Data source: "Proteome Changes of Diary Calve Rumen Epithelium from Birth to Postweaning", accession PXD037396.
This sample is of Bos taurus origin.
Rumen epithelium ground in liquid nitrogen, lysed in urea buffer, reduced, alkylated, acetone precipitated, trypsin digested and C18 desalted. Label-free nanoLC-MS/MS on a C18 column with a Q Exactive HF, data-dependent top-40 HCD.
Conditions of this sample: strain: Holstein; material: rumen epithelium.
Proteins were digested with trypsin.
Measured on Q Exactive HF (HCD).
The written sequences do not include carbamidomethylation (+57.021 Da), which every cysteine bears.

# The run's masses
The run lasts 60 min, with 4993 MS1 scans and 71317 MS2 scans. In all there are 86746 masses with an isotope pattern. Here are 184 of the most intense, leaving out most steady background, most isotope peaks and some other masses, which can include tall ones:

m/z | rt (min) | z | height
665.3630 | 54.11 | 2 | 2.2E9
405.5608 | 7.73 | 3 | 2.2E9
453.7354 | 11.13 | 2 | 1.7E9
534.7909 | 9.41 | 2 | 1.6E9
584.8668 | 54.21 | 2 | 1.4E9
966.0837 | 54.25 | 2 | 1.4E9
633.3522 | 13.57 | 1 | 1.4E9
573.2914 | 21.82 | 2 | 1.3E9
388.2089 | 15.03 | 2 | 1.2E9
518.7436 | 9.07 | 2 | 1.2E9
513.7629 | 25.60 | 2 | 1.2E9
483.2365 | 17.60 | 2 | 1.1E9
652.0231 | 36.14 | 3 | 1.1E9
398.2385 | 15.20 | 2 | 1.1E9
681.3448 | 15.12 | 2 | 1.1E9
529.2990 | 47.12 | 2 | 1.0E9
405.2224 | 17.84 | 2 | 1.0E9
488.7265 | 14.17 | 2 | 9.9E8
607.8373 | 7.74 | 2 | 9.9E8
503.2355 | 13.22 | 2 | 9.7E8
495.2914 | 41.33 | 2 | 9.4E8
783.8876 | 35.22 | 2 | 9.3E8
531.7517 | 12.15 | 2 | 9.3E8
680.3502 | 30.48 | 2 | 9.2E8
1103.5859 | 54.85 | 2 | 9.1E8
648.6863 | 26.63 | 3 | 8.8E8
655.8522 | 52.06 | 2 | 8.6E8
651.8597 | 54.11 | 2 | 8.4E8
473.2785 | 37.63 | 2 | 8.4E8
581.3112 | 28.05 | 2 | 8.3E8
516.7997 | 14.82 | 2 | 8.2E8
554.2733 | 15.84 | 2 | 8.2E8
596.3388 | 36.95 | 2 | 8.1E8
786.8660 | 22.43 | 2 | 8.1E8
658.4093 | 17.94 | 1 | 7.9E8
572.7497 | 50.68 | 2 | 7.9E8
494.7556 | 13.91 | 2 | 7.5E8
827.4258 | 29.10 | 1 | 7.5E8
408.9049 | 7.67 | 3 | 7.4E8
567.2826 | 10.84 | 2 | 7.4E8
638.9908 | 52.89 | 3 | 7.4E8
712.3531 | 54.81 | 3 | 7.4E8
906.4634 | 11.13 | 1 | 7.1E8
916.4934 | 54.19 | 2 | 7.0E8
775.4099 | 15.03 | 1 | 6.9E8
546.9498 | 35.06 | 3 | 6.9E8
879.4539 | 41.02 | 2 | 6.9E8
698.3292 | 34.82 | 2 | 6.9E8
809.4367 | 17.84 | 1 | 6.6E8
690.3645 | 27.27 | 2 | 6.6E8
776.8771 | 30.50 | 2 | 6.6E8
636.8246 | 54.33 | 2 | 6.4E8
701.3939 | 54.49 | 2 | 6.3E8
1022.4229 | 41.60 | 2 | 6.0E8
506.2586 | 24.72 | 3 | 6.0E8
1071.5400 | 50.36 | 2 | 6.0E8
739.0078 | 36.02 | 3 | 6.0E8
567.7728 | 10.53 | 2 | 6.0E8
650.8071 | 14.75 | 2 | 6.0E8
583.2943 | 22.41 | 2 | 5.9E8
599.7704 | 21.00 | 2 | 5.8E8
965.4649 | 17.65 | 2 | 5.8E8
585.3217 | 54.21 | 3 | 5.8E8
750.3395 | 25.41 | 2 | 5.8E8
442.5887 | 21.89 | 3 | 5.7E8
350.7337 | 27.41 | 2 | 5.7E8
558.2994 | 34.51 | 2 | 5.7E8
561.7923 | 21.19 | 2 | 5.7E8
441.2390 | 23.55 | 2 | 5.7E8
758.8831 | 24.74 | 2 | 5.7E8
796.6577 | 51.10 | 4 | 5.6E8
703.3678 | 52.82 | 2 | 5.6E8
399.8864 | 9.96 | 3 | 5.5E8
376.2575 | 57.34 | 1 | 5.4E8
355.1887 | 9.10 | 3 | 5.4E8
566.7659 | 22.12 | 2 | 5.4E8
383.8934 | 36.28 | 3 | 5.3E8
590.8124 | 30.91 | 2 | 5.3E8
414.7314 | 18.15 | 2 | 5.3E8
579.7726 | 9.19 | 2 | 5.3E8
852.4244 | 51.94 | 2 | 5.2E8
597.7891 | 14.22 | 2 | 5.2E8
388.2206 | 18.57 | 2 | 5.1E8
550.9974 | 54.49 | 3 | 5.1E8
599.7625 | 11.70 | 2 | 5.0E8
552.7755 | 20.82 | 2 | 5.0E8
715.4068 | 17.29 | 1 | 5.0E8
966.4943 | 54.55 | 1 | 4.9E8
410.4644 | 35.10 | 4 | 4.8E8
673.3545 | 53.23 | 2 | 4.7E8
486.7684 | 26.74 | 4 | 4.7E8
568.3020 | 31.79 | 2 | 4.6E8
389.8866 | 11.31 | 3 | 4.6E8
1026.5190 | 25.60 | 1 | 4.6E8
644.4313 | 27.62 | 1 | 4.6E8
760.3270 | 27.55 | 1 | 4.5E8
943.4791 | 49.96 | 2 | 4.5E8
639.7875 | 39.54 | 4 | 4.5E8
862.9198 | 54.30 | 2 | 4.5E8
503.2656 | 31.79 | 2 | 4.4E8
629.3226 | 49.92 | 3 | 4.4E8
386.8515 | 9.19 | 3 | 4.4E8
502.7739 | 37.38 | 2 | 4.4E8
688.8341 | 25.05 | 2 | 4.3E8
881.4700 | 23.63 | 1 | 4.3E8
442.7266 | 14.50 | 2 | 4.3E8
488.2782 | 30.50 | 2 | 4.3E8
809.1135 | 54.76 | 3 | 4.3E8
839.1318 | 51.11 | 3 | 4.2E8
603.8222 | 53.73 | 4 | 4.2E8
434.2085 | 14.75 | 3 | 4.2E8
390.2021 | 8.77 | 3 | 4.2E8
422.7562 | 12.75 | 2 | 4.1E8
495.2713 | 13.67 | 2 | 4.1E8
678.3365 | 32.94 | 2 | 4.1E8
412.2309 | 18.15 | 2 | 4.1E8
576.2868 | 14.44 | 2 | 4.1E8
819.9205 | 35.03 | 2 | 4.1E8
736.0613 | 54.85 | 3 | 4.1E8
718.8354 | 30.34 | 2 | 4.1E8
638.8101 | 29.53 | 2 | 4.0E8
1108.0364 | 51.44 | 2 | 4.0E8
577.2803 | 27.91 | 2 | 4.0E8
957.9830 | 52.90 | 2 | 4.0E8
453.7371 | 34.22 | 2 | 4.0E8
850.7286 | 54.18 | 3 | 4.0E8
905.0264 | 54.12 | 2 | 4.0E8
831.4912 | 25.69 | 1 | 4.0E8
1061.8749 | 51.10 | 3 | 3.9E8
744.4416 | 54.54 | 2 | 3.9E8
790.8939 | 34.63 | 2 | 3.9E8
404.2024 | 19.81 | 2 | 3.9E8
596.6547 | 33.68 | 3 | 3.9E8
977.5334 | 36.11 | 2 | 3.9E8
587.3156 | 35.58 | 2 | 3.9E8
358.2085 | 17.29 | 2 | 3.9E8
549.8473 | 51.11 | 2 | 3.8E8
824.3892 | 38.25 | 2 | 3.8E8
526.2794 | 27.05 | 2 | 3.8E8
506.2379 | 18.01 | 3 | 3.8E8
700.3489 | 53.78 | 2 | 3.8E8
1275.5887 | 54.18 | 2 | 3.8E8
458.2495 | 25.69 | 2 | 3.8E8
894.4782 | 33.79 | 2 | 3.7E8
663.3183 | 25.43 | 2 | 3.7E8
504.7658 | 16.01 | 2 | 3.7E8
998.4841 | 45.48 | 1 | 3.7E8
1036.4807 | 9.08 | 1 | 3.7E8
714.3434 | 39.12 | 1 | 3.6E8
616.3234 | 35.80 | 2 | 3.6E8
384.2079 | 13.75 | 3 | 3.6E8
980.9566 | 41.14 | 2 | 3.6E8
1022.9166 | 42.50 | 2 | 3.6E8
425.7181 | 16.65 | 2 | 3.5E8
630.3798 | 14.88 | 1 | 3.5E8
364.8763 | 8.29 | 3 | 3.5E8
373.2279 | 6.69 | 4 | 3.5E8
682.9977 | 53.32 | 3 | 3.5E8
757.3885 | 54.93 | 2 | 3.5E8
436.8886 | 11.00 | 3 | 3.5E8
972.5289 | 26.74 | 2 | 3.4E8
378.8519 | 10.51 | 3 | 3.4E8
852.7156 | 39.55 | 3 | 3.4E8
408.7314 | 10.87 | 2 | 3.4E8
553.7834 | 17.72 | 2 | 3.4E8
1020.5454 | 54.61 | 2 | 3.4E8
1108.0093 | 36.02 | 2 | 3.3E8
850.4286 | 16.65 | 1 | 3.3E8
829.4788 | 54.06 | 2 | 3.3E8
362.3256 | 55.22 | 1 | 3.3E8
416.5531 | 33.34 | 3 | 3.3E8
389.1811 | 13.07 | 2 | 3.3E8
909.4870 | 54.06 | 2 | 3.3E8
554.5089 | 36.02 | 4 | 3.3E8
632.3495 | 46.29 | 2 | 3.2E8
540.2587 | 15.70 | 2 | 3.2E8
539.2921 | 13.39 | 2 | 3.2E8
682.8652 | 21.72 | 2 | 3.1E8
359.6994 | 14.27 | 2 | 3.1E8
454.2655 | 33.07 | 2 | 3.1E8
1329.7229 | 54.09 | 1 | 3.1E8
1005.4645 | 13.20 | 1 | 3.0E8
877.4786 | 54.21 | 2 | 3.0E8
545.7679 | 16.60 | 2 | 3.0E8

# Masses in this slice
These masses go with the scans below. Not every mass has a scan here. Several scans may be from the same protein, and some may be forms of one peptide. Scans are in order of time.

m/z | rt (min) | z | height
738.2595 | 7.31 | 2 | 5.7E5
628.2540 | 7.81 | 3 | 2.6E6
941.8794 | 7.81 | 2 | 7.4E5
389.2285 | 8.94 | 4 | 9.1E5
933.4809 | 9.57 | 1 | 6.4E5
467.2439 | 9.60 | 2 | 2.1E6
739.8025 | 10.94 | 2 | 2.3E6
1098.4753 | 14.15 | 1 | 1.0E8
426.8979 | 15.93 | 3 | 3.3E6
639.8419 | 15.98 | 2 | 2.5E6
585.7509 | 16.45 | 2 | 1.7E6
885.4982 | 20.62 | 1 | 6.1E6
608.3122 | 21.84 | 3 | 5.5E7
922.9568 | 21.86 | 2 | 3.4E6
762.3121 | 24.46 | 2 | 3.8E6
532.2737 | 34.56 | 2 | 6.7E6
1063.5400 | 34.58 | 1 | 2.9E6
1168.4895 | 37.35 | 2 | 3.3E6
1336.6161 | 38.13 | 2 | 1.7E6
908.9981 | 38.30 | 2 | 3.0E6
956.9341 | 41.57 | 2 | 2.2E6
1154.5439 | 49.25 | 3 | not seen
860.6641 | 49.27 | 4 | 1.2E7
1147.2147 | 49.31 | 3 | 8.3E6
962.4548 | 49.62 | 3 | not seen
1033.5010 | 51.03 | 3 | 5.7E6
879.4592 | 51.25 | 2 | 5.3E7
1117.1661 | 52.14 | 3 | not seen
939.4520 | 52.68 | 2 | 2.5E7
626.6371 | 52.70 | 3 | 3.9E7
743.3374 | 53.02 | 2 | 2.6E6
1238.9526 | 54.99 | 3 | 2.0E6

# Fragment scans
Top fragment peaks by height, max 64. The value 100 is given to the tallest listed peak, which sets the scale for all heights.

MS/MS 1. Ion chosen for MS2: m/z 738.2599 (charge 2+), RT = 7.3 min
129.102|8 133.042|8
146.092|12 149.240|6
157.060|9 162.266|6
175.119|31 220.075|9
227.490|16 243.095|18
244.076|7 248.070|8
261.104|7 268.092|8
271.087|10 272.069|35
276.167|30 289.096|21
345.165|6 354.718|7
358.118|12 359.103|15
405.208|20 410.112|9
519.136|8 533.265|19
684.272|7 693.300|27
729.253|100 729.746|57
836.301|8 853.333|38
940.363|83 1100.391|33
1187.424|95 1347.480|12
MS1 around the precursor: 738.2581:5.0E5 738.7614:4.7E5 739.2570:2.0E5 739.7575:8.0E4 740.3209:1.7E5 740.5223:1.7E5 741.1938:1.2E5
Matches:
- QCSCSCCQETR - confident, 99%
Peak annotations: 175.12 [y1]; 276.17 [y2]; 405.21 [y3]; 533.27 [y4]; 693.30 [y5]; 853.33 [y6]; 940.36 [y7]; 1100.39 [y8]; 1187.42 [y9]; 289.10 [b2]; 836.30 [y6-17]; 271.09 [b2-18]; 272.07 [b2-17]; 358.12 [b3-18]; 359.10 [b3-17]; 519.14 [b4-17]; 261.10 [a2]; 729.25 [precursor-18^2+]; 729.75 [precursor-17^2+]; 220.08 [int. CS-28]; 248.07 [int. CS]; 133.04 [imm C(cam)]

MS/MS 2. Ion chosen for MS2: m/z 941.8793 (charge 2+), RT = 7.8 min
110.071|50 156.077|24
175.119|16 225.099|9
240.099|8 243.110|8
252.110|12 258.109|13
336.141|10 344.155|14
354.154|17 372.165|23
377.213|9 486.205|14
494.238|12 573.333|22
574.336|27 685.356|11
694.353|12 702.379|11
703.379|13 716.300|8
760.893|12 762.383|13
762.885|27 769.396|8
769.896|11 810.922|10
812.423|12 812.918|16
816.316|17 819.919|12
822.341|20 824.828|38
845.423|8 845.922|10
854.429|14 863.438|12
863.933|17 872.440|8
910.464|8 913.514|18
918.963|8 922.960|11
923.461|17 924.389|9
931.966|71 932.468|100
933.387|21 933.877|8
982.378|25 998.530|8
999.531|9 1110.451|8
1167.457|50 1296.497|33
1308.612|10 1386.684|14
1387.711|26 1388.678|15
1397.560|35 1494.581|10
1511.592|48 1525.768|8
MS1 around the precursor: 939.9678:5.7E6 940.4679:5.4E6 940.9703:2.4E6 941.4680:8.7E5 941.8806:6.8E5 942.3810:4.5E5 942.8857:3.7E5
Matches:
- FSHNTEGQCGTCTNNR - confident, 99%
Peak annotations: 175.12 [y1]; 822.34 [y7]; 982.38 [y8]; 1110.45 [y9]; 1167.46 [y10]; 1296.50 [y11]; 1397.56 [y12]; 1511.59 [y13]; 824.83 [y14^2+]; 372.17 [b3]; 486.21 [b4]; 716.30 [b6]; 1494.58 [y13-17]; 816.32 [y14-17^2+]; 354.15 [b3-18]; 110.07 [imm H]

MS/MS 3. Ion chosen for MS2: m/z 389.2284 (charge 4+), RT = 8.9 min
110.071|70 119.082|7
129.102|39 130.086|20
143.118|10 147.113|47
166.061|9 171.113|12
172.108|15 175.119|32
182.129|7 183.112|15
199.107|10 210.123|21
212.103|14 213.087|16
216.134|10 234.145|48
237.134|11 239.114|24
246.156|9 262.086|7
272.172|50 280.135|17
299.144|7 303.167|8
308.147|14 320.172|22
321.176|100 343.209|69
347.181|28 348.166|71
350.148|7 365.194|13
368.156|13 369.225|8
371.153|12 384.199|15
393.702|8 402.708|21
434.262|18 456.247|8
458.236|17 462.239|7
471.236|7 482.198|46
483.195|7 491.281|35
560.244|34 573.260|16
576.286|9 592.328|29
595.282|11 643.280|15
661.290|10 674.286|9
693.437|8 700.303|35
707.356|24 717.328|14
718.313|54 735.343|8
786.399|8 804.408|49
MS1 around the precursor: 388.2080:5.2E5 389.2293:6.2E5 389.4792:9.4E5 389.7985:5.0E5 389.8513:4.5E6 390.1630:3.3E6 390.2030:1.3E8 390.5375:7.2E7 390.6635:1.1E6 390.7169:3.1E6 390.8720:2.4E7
Matches:
- KGHAAPTPTPVKPPR - probable, 90%
Peak annotations: 175.12 [y1]; 272.17 [y2]; 369.23 [y3]; 693.44 [y6]; 320.17 [b10^3+]; 110.07 [imm H]
Further peaks fit a co-eluting peptide: QVHPDTGISSK/3 at m/z 390.20, with 147.11 [y1]; 234.15 [y2]; 321.18 [y3]; 365.19 [b3]; 434.26 [y4]; 491.28 [y5]; 592.33 [y6]; 707.36 [y7]; 735.34 [b7]; 804.41 [y8]

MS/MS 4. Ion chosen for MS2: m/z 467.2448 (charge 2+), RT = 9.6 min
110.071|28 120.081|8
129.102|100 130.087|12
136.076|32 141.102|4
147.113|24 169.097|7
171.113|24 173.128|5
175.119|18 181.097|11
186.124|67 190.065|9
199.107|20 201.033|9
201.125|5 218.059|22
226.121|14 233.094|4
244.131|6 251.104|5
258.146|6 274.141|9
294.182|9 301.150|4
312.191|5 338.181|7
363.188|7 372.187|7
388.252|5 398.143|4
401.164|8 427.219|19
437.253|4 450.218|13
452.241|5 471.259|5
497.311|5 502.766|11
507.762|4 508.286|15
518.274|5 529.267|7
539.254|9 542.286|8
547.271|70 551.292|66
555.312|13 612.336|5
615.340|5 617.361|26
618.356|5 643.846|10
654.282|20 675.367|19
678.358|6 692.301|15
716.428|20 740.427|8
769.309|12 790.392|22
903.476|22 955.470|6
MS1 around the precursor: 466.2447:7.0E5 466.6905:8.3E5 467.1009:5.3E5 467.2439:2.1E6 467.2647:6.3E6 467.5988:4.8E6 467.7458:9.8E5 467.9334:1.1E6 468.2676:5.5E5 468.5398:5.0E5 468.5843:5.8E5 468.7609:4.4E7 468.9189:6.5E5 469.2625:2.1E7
Matches:
- GCVTQAAVK - probable, 90%
Peak annotations: 147.11 [y1]; 388.25 [y4]; 617.36 [y6]; 716.43 [y7]; 218.06 [b2]; 129.10 [y1-18]; 130.09 [y1-17]; 190.07 [a2]

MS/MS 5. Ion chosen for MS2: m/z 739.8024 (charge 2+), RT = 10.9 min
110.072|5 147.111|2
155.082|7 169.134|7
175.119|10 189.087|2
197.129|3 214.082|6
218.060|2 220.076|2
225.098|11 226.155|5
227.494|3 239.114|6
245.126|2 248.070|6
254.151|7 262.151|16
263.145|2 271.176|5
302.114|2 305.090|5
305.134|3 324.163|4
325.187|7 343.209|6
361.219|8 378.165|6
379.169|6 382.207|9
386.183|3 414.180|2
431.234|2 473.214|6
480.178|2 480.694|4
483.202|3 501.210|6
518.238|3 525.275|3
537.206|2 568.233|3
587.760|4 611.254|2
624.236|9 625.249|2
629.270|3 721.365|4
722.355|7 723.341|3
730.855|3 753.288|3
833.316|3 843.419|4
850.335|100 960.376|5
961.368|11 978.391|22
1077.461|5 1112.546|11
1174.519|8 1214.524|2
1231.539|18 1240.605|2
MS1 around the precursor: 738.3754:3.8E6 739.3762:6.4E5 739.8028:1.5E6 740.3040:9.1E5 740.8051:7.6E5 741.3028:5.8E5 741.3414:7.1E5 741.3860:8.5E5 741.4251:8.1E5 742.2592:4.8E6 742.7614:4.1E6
Matches:
- SCGPVQPESCDSR - confident, 99%
Peak annotations: 175.12 [y1]; 262.15 [y2]; 537.21 [y4]; 624.24 [y5]; 753.29 [y6]; 850.34 [y7]; 978.39 [y8]; 1077.46 [y9]; 1174.52 [y10]; 587.76 [y10^2+]; 1231.54 [y11]; 248.07 [b2]; 305.09 [b3]; 501.21 [b5]; 629.27 [b6]; 245.13 [y2-17]; 833.32 [y7-17]; 960.38 [y8-18]; 961.37 [y8-17]; 480.69 [y8-18^2+]; 1214.52 [y11-17]; 483.20 [b5-18]; 611.25 [b6-18]; 220.08 [a2]; 473.21 [a5]; 155.08 [int. GP]; 169.13 [int. PV-28]; 197.13 [int. PV]; 218.06 [int. CG]; 254.15 [int. GPV]; 325.19 [int. PVQ]; 382.21 [int. GPVQ]; 414.18 [int. CGPV]

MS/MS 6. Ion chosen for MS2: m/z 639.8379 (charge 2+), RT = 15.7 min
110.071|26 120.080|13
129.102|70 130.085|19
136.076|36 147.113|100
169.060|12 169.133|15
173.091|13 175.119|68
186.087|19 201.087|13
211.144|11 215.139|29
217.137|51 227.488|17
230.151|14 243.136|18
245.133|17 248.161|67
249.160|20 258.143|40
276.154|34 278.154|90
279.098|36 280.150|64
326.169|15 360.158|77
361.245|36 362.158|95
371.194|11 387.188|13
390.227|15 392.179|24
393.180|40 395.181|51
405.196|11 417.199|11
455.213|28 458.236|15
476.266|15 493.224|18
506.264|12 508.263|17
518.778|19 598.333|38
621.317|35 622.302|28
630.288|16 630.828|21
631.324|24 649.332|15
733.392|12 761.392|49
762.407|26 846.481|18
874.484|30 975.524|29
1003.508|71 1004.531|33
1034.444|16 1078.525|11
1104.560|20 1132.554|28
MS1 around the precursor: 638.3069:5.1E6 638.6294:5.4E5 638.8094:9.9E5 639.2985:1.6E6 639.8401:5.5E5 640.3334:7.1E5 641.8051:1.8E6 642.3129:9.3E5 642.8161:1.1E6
Matches:
- RAPSSVYLEEK - confident, 99%
Peak annotations: 147.11 [y1]; 276.15 [y2]; 405.20 [y3]; 598.33 [b6]; 761.39 [b7]; 874.48 [b8]; 1003.51 [b9]; 1132.55 [b10]; 129.10 [y1-18]; 130.09 [y1-17]; 258.14 [y2-18]; 387.19 [y3-18]; 762.41 [y6-18]; 1104.56 [y10-18]; 733.39 [a7]; 846.48 [a8]; 975.52 [a9]; 630.83 [precursor-18^2+]; 631.32 [precursor-17^2+]; 371.19 [int. PSSV]; 136.08 [imm Y]

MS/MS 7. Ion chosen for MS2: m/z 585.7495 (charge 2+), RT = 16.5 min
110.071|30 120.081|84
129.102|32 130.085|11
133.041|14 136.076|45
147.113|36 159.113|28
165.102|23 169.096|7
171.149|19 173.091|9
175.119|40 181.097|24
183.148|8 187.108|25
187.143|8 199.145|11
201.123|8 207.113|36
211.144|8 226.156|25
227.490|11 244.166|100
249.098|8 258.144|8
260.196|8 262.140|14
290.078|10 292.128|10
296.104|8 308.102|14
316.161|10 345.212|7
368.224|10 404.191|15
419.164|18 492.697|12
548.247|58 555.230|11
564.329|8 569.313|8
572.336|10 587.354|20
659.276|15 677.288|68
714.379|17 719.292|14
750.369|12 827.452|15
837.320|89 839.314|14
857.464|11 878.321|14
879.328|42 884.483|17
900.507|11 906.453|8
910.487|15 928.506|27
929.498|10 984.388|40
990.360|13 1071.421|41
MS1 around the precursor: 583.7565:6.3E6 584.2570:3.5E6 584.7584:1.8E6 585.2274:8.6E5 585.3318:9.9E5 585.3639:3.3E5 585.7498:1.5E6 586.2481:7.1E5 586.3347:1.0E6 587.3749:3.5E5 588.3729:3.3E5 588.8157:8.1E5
Matches:
- VSFCEGSCPK - confident, 99%
Peak annotations: 147.11 [y1]; 244.17 [y2]; 404.19 [y3]; 548.25 [y5]; 677.29 [y6]; 837.32 [y7]; 419.16 [y7^2+]; 984.39 [y8]; 492.70 [y8^2+]; 1071.42 [y9]; 187.11 [b2]; 129.10 [y1-18]; 130.09 [y1-17]; 226.16 [y2-18]; 659.28 [y6-18]; 169.10 [b2-18]; 316.16 [b3-18]; 159.11 [a2]; 290.08 [int. CE]; 120.08 [imm F]; 133.04 [imm C(cam)]

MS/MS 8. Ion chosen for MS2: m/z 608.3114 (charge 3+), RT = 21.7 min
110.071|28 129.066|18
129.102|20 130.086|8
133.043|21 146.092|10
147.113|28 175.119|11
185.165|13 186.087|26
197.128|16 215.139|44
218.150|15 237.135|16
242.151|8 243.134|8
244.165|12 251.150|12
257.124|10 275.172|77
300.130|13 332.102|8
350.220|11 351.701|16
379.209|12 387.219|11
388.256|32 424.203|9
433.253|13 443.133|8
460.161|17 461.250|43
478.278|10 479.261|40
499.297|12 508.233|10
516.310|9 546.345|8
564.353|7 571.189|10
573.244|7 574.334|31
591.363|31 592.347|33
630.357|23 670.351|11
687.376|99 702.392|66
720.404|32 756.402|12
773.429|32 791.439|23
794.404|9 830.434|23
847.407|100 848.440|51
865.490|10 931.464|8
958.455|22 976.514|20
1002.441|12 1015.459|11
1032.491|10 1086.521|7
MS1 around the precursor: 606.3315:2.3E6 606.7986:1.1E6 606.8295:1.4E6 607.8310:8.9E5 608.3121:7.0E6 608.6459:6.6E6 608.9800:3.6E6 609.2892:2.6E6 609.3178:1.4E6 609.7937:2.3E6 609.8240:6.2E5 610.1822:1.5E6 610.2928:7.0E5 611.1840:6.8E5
Matches:
- EIVHLQAGQCGNQIGAK - possible, 50%
- EIVHIQAGQCGNQIGAK - possible, 50%
I/L variants: identical fragment masses.
Peak annotations (top candidate): 147.11 [y1]; 218.15 [y2]; 275.17 [y3]; 388.26 [y4]; 516.31 [y5]; 630.36 [y6]; 687.38 [y7]; 847.41 [y8]; 424.20 [y8^2+]; 1032.49 [y10]; 243.13 [b2]; 479.26 [b4]; 592.35 [b5]; 720.40 [b6]; 791.44 [b7]; 976.51 [b9]; 129.10 [y1-18]; 130.09 [y1-17]; 670.35 [y7-17]; 1015.46 [y10-17]; 508.23 [y10-17^2+]; 461.25 [b4-18]; 574.33 [b5-18]; 702.39 [b6-18]; 351.70 [b6-18^2+]; 773.43 [b7-18]; 387.22 [b7-18^2+]; 215.14 [a2]; 564.35 [a5]; 129.07 [int. AG]; 186.09 [int. GQ]; 237.14 [int. VH]; 242.15 [int. LQ]; 251.15 [int. HL]; 257.12 [int. QAG]; 300.13 [int. GNQ]; 332.10 [int. CGN]; 350.22 [int. IVH]; 379.21 [int. HLQ]; 460.16 [int. QCGN]; 478.28 [int. VHLQ]; 110.07 [imm H]; 133.04 [imm C(cam)]

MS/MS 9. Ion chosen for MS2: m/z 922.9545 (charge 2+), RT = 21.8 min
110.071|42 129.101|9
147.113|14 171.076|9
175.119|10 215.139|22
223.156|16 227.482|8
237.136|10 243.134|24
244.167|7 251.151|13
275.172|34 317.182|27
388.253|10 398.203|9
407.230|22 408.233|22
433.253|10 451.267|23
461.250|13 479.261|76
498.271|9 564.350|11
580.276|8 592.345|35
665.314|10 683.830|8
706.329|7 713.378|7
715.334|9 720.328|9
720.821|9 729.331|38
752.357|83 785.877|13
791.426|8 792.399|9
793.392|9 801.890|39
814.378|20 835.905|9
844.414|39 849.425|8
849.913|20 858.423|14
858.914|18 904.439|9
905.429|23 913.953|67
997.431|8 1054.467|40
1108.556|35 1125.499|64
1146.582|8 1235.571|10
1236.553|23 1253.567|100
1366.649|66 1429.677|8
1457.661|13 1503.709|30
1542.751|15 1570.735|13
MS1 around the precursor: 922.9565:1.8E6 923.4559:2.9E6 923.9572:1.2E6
Matches: no confident match

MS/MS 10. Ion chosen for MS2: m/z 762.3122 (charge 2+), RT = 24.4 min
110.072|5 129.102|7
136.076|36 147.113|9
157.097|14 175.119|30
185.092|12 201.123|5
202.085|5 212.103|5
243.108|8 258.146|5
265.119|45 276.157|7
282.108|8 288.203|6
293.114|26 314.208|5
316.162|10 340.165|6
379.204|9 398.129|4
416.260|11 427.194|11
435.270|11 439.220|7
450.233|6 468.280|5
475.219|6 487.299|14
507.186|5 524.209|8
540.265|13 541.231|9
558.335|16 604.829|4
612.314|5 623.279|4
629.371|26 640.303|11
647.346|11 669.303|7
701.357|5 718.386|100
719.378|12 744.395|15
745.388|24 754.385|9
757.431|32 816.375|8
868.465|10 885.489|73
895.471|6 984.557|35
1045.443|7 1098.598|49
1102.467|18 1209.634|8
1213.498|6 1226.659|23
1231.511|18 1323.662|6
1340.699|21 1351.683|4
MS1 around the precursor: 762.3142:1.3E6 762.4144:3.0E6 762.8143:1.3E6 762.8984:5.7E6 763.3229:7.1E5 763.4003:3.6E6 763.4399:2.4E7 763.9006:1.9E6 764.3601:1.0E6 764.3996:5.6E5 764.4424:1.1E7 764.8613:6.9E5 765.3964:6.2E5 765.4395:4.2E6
Matches:
- YEEGGGDFETYEK - confident, 99%
Peak annotations: 147.11 [y1]; 276.16 [y2]; 439.22 [y3]; 540.27 [y4]; 669.30 [y5]; 816.38 [y6]; 1045.44 [y9]; 1102.47 [y10]; 1231.51 [y11]; 293.11 [b2]; 129.10 [y1-18]; 258.15 [y2-18]; 1213.50 [y11-18]; 265.12 [a2]; 541.23 [int. FETY]; 136.08 [imm Y]

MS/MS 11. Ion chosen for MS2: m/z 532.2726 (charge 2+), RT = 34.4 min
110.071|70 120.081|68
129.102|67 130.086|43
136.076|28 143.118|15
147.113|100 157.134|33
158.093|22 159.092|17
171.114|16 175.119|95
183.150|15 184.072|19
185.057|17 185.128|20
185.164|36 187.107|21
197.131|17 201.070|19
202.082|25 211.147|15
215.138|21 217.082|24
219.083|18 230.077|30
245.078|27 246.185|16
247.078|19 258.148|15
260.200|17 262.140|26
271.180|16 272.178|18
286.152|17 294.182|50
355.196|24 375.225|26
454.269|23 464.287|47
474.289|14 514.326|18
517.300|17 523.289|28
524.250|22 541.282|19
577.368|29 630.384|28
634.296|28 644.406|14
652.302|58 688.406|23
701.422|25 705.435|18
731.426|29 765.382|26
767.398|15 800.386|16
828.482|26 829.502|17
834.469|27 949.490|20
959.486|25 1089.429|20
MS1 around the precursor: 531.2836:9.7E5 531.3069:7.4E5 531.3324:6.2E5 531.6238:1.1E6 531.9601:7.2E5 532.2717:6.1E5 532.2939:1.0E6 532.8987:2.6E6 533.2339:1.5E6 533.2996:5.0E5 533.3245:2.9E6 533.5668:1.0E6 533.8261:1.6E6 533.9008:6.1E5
Matches:
- NDEQLGLFK - confident, 99%
Peak annotations: 147.11 [y1]; 294.18 [y2]; 464.29 [y4]; 577.37 [y5]; 705.44 [y6]; 834.47 [y7]; 949.49 [y8]; 230.08 [b2]; 129.10 [y1-18]; 130.09 [y1-17]; 688.41 [y6-17]; 202.08 [a2]; 120.08 [imm F]
Further peaks fit a co-eluting peptide: ALDHSQLPSGLVIDK/3 at m/z 531.63, with 185.13 [b2]; 262.14 [y2]; 375.23 [y3]; 474.29 [y4]; 524.25 [b5]; 652.30 [b6]; 731.43 [y7]; 828.48 [y8]

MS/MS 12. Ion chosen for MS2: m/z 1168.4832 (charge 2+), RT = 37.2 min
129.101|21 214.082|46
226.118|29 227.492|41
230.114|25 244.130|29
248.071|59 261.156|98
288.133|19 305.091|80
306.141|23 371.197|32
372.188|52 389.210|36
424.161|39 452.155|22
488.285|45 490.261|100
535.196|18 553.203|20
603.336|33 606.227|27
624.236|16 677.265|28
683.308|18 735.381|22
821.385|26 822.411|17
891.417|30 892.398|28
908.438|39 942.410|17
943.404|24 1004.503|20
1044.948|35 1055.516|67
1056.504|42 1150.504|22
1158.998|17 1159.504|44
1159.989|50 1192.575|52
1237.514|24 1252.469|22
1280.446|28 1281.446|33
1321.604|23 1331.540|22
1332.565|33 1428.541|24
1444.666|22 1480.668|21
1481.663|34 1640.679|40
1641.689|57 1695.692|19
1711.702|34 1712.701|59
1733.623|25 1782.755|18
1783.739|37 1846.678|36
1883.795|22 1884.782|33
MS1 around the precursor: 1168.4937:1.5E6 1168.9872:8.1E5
Matches:
- SCGFTAACCQ(deam)HFSSMLTQNK - confident, 99%
Peak annotations: 261.16 [y2]; 389.21 [y3]; 490.26 [y4]; 603.34 [y5]; 908.44 [y8]; 1055.52 [y9]; 1192.58 [y10]; 1321.60 [y11]; 1481.66 [y12]; 1641.69 [y13]; 1712.70 [y14]; 1783.74 [y15]; 892.40 [y15^2+]; 1884.78 [y16]; 1044.95 [y18^2+]; 248.07 [b2]; 305.09 [b3]; 452.16 [b4]; 553.20 [b5]; 624.24 [b6]; 1281.45 [b11]; 1428.54 [b12]; 1733.62 [b15]; 1846.68 [b16]; 129.10 [y1-18]; 244.13 [y2-17]; 372.19 [y3-17]; 891.42 [y8-17]; 1695.69 [y14-17]; 535.20 [b5-18]; 606.23 [b6-18]; 677.27 [b7-18]; 424.16 [a4]; 1159.99 [precursor-17^2+]; 230.11 [int. TQ]

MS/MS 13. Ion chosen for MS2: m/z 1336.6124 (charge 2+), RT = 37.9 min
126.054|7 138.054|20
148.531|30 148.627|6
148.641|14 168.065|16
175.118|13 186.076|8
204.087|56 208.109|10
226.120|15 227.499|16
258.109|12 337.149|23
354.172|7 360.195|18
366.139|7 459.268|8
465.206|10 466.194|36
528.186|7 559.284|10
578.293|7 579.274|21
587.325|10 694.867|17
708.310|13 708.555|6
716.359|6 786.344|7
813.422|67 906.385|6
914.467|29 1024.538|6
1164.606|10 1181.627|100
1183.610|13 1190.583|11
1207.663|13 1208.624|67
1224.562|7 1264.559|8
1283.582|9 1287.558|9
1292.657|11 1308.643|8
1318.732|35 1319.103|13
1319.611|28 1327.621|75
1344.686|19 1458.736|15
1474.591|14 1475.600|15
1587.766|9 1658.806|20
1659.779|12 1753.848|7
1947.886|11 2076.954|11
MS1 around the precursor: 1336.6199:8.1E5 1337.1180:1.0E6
Matches:
- QPQEIECEAENYPGLTPEQVGQR - confident, 99%
Peak annotations: 175.12 [y1]; 360.20 [y3]; 459.27 [y4]; 587.33 [y5]; 716.36 [y6]; 813.42 [y7]; 914.47 [y8]; 1181.63 [y11]; 1344.69 [y12]; 1458.74 [y13]; 1587.77 [y14]; 1658.81 [y15]; 1947.89 [y17]; 2076.95 [y18]; 226.12 [b2]; 354.17 [b3]; 1164.61 [y11-17]; 208.11 [b2-18]; 337.15 [b3-17]; 465.21 [b4-18]; 466.19 [b4-17]; 578.29 [b5-18]; 579.27 [b5-17]; 708.31 [b6-17]; 1474.59 [b12-17]; 1327.62 [precursor-18^2+]; 258.11 [int. QE]; 1475.60 [b12-17 isotope]

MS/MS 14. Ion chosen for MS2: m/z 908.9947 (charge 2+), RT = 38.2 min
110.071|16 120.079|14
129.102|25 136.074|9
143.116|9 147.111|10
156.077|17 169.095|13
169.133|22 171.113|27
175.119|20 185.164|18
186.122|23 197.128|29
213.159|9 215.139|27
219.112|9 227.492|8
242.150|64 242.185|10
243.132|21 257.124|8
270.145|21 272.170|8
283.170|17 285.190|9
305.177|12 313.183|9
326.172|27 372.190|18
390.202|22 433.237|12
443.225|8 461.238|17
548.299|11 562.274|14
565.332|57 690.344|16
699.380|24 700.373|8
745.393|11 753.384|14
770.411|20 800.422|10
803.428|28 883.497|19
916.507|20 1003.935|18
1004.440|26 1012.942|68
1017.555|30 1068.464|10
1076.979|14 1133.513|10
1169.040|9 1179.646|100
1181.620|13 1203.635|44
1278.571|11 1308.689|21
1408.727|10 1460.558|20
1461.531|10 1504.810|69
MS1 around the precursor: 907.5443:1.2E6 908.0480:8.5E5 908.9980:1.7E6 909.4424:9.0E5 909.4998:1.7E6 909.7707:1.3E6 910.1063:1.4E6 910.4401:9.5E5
Matches:
- AVAAPVEPAQLAGPELQR - confident, 99%
Peak annotations: 175.12 [y1]; 699.38 [y6]; 770.41 [y7]; 883.50 [y8]; 1179.65 [y11]; 1308.69 [y12]; 1504.81 [y14]; 171.11 [b2]; 242.15 [b3]; 313.18 [b4]; 753.38 [y7-17]; 143.12 [a2]; 285.19 [a4]; 326.17 [int. PVE]

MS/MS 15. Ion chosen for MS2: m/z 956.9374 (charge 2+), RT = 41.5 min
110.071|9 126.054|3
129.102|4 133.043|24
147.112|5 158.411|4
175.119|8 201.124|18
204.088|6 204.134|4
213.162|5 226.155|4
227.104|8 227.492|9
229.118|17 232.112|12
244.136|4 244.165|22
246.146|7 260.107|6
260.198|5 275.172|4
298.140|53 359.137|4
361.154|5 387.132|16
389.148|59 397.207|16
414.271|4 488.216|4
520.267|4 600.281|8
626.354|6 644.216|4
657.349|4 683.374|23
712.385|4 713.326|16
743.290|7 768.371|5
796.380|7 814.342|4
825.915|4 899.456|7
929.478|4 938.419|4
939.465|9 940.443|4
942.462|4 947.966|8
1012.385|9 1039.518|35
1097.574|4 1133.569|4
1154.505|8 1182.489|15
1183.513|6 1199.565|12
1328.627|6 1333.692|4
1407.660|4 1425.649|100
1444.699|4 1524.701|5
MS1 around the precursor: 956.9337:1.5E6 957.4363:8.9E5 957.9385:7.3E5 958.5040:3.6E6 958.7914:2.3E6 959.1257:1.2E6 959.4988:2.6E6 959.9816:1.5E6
Matches:
- DICVPECPCVGPDGLPK - confident, 99%
Peak annotations: 147.11 [y1]; 244.17 [y2]; 414.27 [y4]; 626.35 [y6]; 683.37 [y7]; 942.46 [y9]; 1039.52 [y10]; 520.27 [y10^2+]; 1199.57 [y11]; 600.28 [y11^2+]; 1425.65 [y13]; 713.33 [y13^2+]; 1524.70 [y14]; 229.12 [b2]; 389.15 [b3]; 488.22 [b4]; 129.10 [y1-18]; 226.16 [y2-18]; 1407.66 [y13-18]; 201.12 [a2]; 361.15 [a3]; 227.10 [int. PE]; 232.11 [int. CV-28]; 260.11 [int. CV]; 387.13 [int. PEC]; 644.22 [int. PECPC]; 133.04 [imm C(cam)]

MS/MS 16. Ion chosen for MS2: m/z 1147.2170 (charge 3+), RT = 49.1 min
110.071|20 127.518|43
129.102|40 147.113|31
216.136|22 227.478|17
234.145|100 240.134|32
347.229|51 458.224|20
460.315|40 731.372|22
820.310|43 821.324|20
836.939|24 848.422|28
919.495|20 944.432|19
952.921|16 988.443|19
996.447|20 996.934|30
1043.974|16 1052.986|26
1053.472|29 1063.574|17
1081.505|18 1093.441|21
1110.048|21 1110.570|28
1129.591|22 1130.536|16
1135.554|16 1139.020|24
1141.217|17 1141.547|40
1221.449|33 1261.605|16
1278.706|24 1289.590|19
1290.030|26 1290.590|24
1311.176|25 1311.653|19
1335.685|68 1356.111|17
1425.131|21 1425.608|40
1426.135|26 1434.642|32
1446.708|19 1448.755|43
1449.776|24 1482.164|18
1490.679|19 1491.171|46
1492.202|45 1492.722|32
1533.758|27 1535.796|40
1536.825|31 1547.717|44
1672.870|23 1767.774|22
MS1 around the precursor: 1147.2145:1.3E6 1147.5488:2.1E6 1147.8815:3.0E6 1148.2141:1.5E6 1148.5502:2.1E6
Matches:
- KEAESCDCLQGFQLTHSLGGGTGSGMGTLLISK - probable, 90%
Peak annotations: 147.11 [y1]; 234.15 [y2]; 347.23 [y3]; 460.32 [y4]; 1063.57 [y11]; 1335.69 [y15]; 1448.76 [y16]; 1535.80 [y17]; 1672.87 [y18]; 836.94 [y18^2+]; 458.22 [b4]; 820.31 [b7]; 1093.44 [b9]; 1767.77 [b15]; 952.92 [b16^2+]; 996.45 [b17^2+]; 1052.99 [b18^2+]; 1081.51 [b19^2+]; 1289.59 [b25^2+]; 1490.68 [b29^2+]; 129.10 [y1-18]; 216.14 [y2-18]; 1547.72 [y30-17^2+]; 240.13 [b2-18]; 1043.97 [b18-18^2+]; 1425.13 [b28-18^2+]; 1425.61 [b28-17^2+]; 1482.16 [b29-17^2+]; 1141.22 [precursor-18^3+]; 1141.55 [precursor-17^3+]; 110.07 [imm H]; 1491.17 [b29^2+ isotope]

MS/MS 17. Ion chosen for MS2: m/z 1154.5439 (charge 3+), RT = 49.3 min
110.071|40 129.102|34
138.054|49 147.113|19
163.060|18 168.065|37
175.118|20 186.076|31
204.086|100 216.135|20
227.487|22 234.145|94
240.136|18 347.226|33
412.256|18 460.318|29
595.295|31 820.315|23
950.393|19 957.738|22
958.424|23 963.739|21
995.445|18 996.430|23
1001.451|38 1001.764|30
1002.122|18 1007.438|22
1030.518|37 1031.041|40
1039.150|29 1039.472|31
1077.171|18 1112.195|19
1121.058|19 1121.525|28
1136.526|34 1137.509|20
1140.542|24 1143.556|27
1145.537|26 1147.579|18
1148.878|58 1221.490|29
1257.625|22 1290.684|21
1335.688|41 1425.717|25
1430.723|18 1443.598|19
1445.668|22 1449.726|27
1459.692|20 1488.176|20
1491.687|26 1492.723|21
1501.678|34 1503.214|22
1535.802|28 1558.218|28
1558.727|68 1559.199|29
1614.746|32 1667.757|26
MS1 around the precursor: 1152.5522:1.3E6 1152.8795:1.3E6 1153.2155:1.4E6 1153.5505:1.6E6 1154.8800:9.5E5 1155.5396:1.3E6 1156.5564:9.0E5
Matches: no confident match

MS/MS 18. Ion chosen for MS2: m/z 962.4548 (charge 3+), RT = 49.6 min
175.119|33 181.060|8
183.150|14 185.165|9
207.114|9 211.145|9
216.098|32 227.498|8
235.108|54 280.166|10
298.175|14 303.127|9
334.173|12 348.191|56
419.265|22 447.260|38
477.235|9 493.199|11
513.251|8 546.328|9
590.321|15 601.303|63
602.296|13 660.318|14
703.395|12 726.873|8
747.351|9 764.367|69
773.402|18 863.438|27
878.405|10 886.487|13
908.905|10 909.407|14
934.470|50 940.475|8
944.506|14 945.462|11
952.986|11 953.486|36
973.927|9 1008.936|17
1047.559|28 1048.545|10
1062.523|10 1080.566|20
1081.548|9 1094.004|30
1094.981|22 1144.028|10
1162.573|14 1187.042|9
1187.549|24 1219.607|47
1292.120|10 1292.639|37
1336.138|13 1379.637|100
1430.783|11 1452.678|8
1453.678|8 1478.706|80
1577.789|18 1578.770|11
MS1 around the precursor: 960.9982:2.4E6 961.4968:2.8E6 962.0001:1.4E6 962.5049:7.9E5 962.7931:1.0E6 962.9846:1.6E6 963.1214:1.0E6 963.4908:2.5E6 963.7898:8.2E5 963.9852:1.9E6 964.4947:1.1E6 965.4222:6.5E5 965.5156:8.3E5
Matches:
- SQSPLSVGLAEGCFCPDGHILFNSHR - confident, 99%
Peak annotations: 175.12 [y1]; 513.25 [y4]; 660.32 [y5]; 773.40 [y6]; 886.49 [y7]; 1080.57 [y9]; 1292.64 [y11]; 1452.68 [y12]; 908.91 [y15^2+]; 1008.94 [y17^2+]; 1094.00 [y19^2+]; 1292.12 [y23^2+]; 216.10 [b2]; 303.13 [b3]; 1187.04 [b22^2+]; 909.41 [y15^2+ isotope]; 1187.55 [b22^2+ isotope]; 1453.68 [y12 isotope]

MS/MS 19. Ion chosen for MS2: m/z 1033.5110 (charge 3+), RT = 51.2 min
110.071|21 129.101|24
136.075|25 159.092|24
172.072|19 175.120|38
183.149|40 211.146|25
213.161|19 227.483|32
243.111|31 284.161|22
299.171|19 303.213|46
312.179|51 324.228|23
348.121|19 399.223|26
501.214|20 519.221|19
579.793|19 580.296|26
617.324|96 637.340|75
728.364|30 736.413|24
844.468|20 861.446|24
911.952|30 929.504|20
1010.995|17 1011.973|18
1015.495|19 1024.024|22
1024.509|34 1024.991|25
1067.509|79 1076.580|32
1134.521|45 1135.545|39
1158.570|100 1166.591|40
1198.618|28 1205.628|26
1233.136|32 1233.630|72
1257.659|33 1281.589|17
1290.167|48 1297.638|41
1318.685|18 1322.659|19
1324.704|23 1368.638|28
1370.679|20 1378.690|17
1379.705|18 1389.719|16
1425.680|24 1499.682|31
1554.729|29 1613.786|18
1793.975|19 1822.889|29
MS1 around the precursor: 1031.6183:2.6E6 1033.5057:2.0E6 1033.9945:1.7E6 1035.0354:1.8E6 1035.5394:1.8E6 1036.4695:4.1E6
Matches:
- ASCSLIAFN(deam)SDHPGVLGIVPLESQGEDKR with an M+1 precursor - probable, 85%
- something unlisted - unlikely, 15%
Peak annotations: 175.12 [y1]; 303.21 [y2]; 1158.57 [y10]; 579.79 [y10^2+]; 1257.66 [y11]; 1793.98 [y17]; 1233.63 [y23^2+]; 1290.17 [y24^2+]; 519.22 [b5]; 501.21 [b5-18]; 1822.89 [b18-18]; 911.95 [b18-18^2+]; 110.07 [imm H]; 580.30 [y10^2+ isotope]

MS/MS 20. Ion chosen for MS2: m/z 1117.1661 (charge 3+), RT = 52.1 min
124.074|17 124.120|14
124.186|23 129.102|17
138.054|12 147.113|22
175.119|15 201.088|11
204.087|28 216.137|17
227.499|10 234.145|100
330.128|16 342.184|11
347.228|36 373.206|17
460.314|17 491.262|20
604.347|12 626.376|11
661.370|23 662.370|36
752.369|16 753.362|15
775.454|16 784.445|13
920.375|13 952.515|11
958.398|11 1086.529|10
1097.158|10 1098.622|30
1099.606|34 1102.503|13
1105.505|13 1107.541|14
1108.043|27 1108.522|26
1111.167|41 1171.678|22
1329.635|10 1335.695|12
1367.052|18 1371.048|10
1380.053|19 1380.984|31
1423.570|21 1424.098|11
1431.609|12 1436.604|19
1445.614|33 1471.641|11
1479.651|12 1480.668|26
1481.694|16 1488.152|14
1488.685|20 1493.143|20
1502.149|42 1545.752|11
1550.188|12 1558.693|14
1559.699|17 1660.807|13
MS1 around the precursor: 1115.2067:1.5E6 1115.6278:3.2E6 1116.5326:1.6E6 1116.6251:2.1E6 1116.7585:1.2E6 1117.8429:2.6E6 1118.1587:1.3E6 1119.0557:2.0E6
Matches:
- EAESCDCLQGFQLTHSLGGGTGSGMGTLLISK and a calcium ion in place of two protons (+37.947 Da), position not fixed by the fragments - possible, 40%
- something unlisted - possible, 60%
Peak annotations: 147.11 [y1]; 234.15 [y2]; 347.23 [y3]; 460.31 [y4]; 1335.70 [y15]; 201.09 [b2]; 330.13 [b3]; 1445.61 [b28^2+]; 1502.15 [b29^2+]; 1558.69 [b30^2+]; 129.10 [y1-18]; 216.14 [y2-18]; 1380.05 [b27-18^2+]; 1436.60 [b28-18^2+]; 1493.14 [b29-18^2+]; 1550.19 [b30-17^2+]; 1111.17 [precursor-18^3+]

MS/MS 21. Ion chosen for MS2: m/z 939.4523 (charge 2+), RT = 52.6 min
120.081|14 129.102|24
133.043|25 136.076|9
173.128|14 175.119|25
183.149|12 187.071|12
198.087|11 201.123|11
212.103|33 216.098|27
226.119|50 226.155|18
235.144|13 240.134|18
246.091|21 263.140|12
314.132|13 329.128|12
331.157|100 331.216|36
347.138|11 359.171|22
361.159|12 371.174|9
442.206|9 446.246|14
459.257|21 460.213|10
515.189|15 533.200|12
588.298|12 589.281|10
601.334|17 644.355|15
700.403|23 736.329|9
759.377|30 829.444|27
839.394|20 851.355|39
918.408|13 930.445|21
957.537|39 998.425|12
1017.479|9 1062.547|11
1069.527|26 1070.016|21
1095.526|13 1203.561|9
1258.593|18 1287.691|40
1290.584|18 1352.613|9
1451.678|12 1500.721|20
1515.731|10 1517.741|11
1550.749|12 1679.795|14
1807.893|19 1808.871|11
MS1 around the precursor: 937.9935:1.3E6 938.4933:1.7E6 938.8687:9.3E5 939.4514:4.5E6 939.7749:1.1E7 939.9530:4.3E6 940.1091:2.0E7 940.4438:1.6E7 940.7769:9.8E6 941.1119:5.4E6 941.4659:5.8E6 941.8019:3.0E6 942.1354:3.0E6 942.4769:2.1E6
Matches:
- SLCPISWVSTWDDRR - probable, 90%
Peak annotations: 175.12 [y1]; 331.22 [y2]; 446.25 [y3]; 1517.74 [y12]; 759.38 [y12^2+]; 839.39 [y13^2+]; 201.12 [b2]; 918.41 [y7-17]; 1017.48 [y8-17]; 1203.56 [y9-17]; 1290.58 [y10-17]; 1500.72 [y12-17]; 173.13 [a2]; 930.45 [precursor-18^2+]; 371.17 [int. LCP]; 133.04 [imm C(cam)]
Further peaks fit a co-eluting peptide: ADMNTFPNFTFEDPKFEVVEKPQS/3 at m/z 939.78, with 187.07 [b2]; 459.26 [y4]; 533.20 [b5]; 588.30 [y5]; 1062.55 [y9]; 1287.69 [y11]

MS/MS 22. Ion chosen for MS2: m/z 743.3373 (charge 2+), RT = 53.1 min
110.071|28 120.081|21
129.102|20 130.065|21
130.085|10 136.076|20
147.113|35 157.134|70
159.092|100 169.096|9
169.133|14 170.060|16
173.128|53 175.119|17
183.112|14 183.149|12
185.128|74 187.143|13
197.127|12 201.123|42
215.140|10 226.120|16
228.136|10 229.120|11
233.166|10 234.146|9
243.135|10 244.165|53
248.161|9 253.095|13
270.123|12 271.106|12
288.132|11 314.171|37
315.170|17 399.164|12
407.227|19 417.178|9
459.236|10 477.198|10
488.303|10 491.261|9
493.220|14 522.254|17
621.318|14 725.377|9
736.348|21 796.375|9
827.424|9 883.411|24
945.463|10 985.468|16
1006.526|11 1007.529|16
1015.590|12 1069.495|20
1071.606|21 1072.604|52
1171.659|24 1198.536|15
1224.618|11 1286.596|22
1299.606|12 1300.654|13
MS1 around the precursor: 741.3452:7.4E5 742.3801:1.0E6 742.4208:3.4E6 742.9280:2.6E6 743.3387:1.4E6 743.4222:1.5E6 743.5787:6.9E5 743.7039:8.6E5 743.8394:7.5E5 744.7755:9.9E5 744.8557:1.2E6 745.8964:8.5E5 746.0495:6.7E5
Matches:
- WTEWFDVDYPK - confident, 99%
Peak annotations: 147.11 [y1]; 244.17 [y2]; 407.23 [y3]; 522.25 [y4]; 621.32 [y5]; 736.35 [y6]; 883.41 [y7]; 1069.50 [y8]; 1198.54 [y9]; 1299.61 [y10]; 288.13 [b2]; 417.18 [b3]; 129.10 [y1-18]; 130.09 [y1-17]; 270.12 [b2-18]; 399.16 [b3-18]; 477.20 [int. FDVD]; 120.08 [imm F]; 136.08 [imm Y]; 159.09 [imm W]

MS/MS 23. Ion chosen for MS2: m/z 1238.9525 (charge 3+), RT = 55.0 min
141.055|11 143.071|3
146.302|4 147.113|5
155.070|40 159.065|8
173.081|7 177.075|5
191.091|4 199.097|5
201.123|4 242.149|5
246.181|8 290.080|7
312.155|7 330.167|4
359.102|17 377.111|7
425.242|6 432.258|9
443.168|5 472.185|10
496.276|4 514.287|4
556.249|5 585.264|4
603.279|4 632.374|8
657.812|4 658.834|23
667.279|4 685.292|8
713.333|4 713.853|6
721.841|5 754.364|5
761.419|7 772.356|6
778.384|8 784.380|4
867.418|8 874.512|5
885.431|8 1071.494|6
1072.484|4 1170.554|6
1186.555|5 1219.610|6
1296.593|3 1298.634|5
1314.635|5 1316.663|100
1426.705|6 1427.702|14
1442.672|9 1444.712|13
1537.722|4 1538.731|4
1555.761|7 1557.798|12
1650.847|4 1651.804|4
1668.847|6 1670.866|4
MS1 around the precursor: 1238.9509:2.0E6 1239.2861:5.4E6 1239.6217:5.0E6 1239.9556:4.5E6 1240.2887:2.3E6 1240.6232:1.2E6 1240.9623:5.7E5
Matches:
- ELSLAGNSLGDEGAQLLCESLLQPGCQLESLWVK - confident, 99%
Peak annotations: 147.11 [y1]; 246.18 [y2]; 432.26 [y3]; 632.37 [y5]; 761.42 [y6]; 874.51 [y7]; 1219.61 [y10]; 1316.66 [y11]; 658.83 [y11^2+]; 1444.71 [y12]; 1557.80 [y13]; 1670.87 [y14]; 330.17 [b3]; 514.29 [b5]; 1186.56 [b12]; 1314.64 [b14]; 1442.67 [b15]; 1555.76 [b16]; 1668.85 [b17]; 1298.63 [y11-18]; 1426.71 [y12-18]; 1427.70 [y12-17]; 713.85 [y12-18^2+]; 312.16 [b3-18]; 425.24 [b4-18]; 496.28 [b5-18]; 754.36 [b8-18]; 1296.59 [b14-18]; 1537.72 [b16-18]; 1538.73 [b16-17]; 1650.85 [b17-18]; 1651.80 [b17-17]; 201.12 [int. LS]; 242.15 [int. QL]; 290.08 [int. CE]; 359.10 [int. CES-18]; 377.11 [int. CES]; 443.17 [int. QPGC]; 685.29 [int. PGCQLE]

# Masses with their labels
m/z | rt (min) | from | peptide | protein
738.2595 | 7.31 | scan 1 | QCSCSCCQETR | MUC5B
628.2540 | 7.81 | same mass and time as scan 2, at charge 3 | FSHNTEGQCGTCTNNR | MUC5B
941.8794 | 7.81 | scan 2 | FSHNTEGQCGTCTNNR | MUC5B
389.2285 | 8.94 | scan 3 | KGHAAPTPTPVKPPR | CAVIN3
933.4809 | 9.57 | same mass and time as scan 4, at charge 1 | GCVTQAAVK | MUC5B
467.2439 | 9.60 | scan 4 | GCVTQAAVK | MUC5B
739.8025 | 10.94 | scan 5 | SCGPVQPESCDSR | MUC5B
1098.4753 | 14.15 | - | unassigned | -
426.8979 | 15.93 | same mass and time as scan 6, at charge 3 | RAPSSVYLEEK | CORO7
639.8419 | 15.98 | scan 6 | RAPSSVYLEEK | CORO7
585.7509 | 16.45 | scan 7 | VSFCEGSCPK | MUC5B
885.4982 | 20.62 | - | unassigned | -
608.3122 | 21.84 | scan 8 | EIVHLQAGQCGNQIGAK (I or L uncertain) | TUBB4B (or a close relative)
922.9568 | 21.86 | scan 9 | unassigned | -
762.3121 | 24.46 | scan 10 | YEEGGGDFETYEK | MUC5B
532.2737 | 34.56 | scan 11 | NDEQLGLFK | MUC5B
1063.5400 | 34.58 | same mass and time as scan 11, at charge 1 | NDEQLGLFK | MUC5B
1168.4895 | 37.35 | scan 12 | SCGFTAACCQ(deam)HFSSMLTQNK | RNH1
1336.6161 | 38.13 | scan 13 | QPQEIECEAENYPGLTPEQVGQR | MUC5B
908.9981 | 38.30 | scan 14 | AVAAPVEPAQLAGPELQR | PDF
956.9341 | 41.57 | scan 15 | DICVPECPCVGPDGLPK | MUC5B
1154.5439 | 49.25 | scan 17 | unassigned | -
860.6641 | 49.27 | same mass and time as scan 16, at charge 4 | KEAESCDCLQGFQLTHSLGGGTGSGMGTLLISK | TUBB4B (or a close relative)
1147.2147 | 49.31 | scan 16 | KEAESCDCLQGFQLTHSLGGGTGSGMGTLLISK | TUBB4B (or a close relative)
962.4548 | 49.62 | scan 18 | SQSPLSVGLAEGCFCPDGHILFNSHR | MUC5B
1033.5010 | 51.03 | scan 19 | ASCSLIAFN(deam)SDHPGVLGIVPLESQGEDKR with an M+1 precursor | CORO7
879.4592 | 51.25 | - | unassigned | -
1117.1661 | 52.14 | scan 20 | EAESCDCLQGFQLTHSLGGGTGSGMGTLLISK with a calcium ion in place of two protons (+37.947 Da); the site is not settled (only a guess) | TUBB4B (or a close relative), if the peptide is right
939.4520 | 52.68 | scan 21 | SLCPISWVSTWDDRR | COX6B1
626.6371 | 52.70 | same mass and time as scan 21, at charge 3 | SLCPISWVSTWDDRR | COX6B1
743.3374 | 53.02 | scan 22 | WTEWFDVDYPK | MUC5B
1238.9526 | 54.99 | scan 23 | ELSLAGNSLGDEGAQLLCESLLQPGCQLESLWVK | RNH1

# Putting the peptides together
- Scans 1, 2, 4, 5, 7, 10, 11, 13, 15, 18 and 22: 11 peptides of Mucin 5B, oligomeric mucus/gel-forming (MUC5B, A0AAA9S694). These scans cover residues 1444-1454, 1513-1521, 1709-1721, 1732-1754, 4067-4082, 4224-4279, 4528-4546 and 4558-4568 of its 4622 residues.
- Scans 6 and 19: 2 peptides of Coronin-7 (CORO7, Q0V8F1). These scans cover residues 40-68 and 867-877 of its 915 residues.
- Scans 8 and 16: 2 peptides of Tubulin beta-4B chain (TUBB4B, Q3MHM5). These scans cover residues 3-19 and 122-154 of its 445 residues. Each could also come from a close relative. Scan 20 may belong here too.
- Scans 12 and 23: 2 peptides of Ribonuclease inhibitor (RNH1, A0AAA9SSX1). These scans cover residues 357-410 of its 530 residues.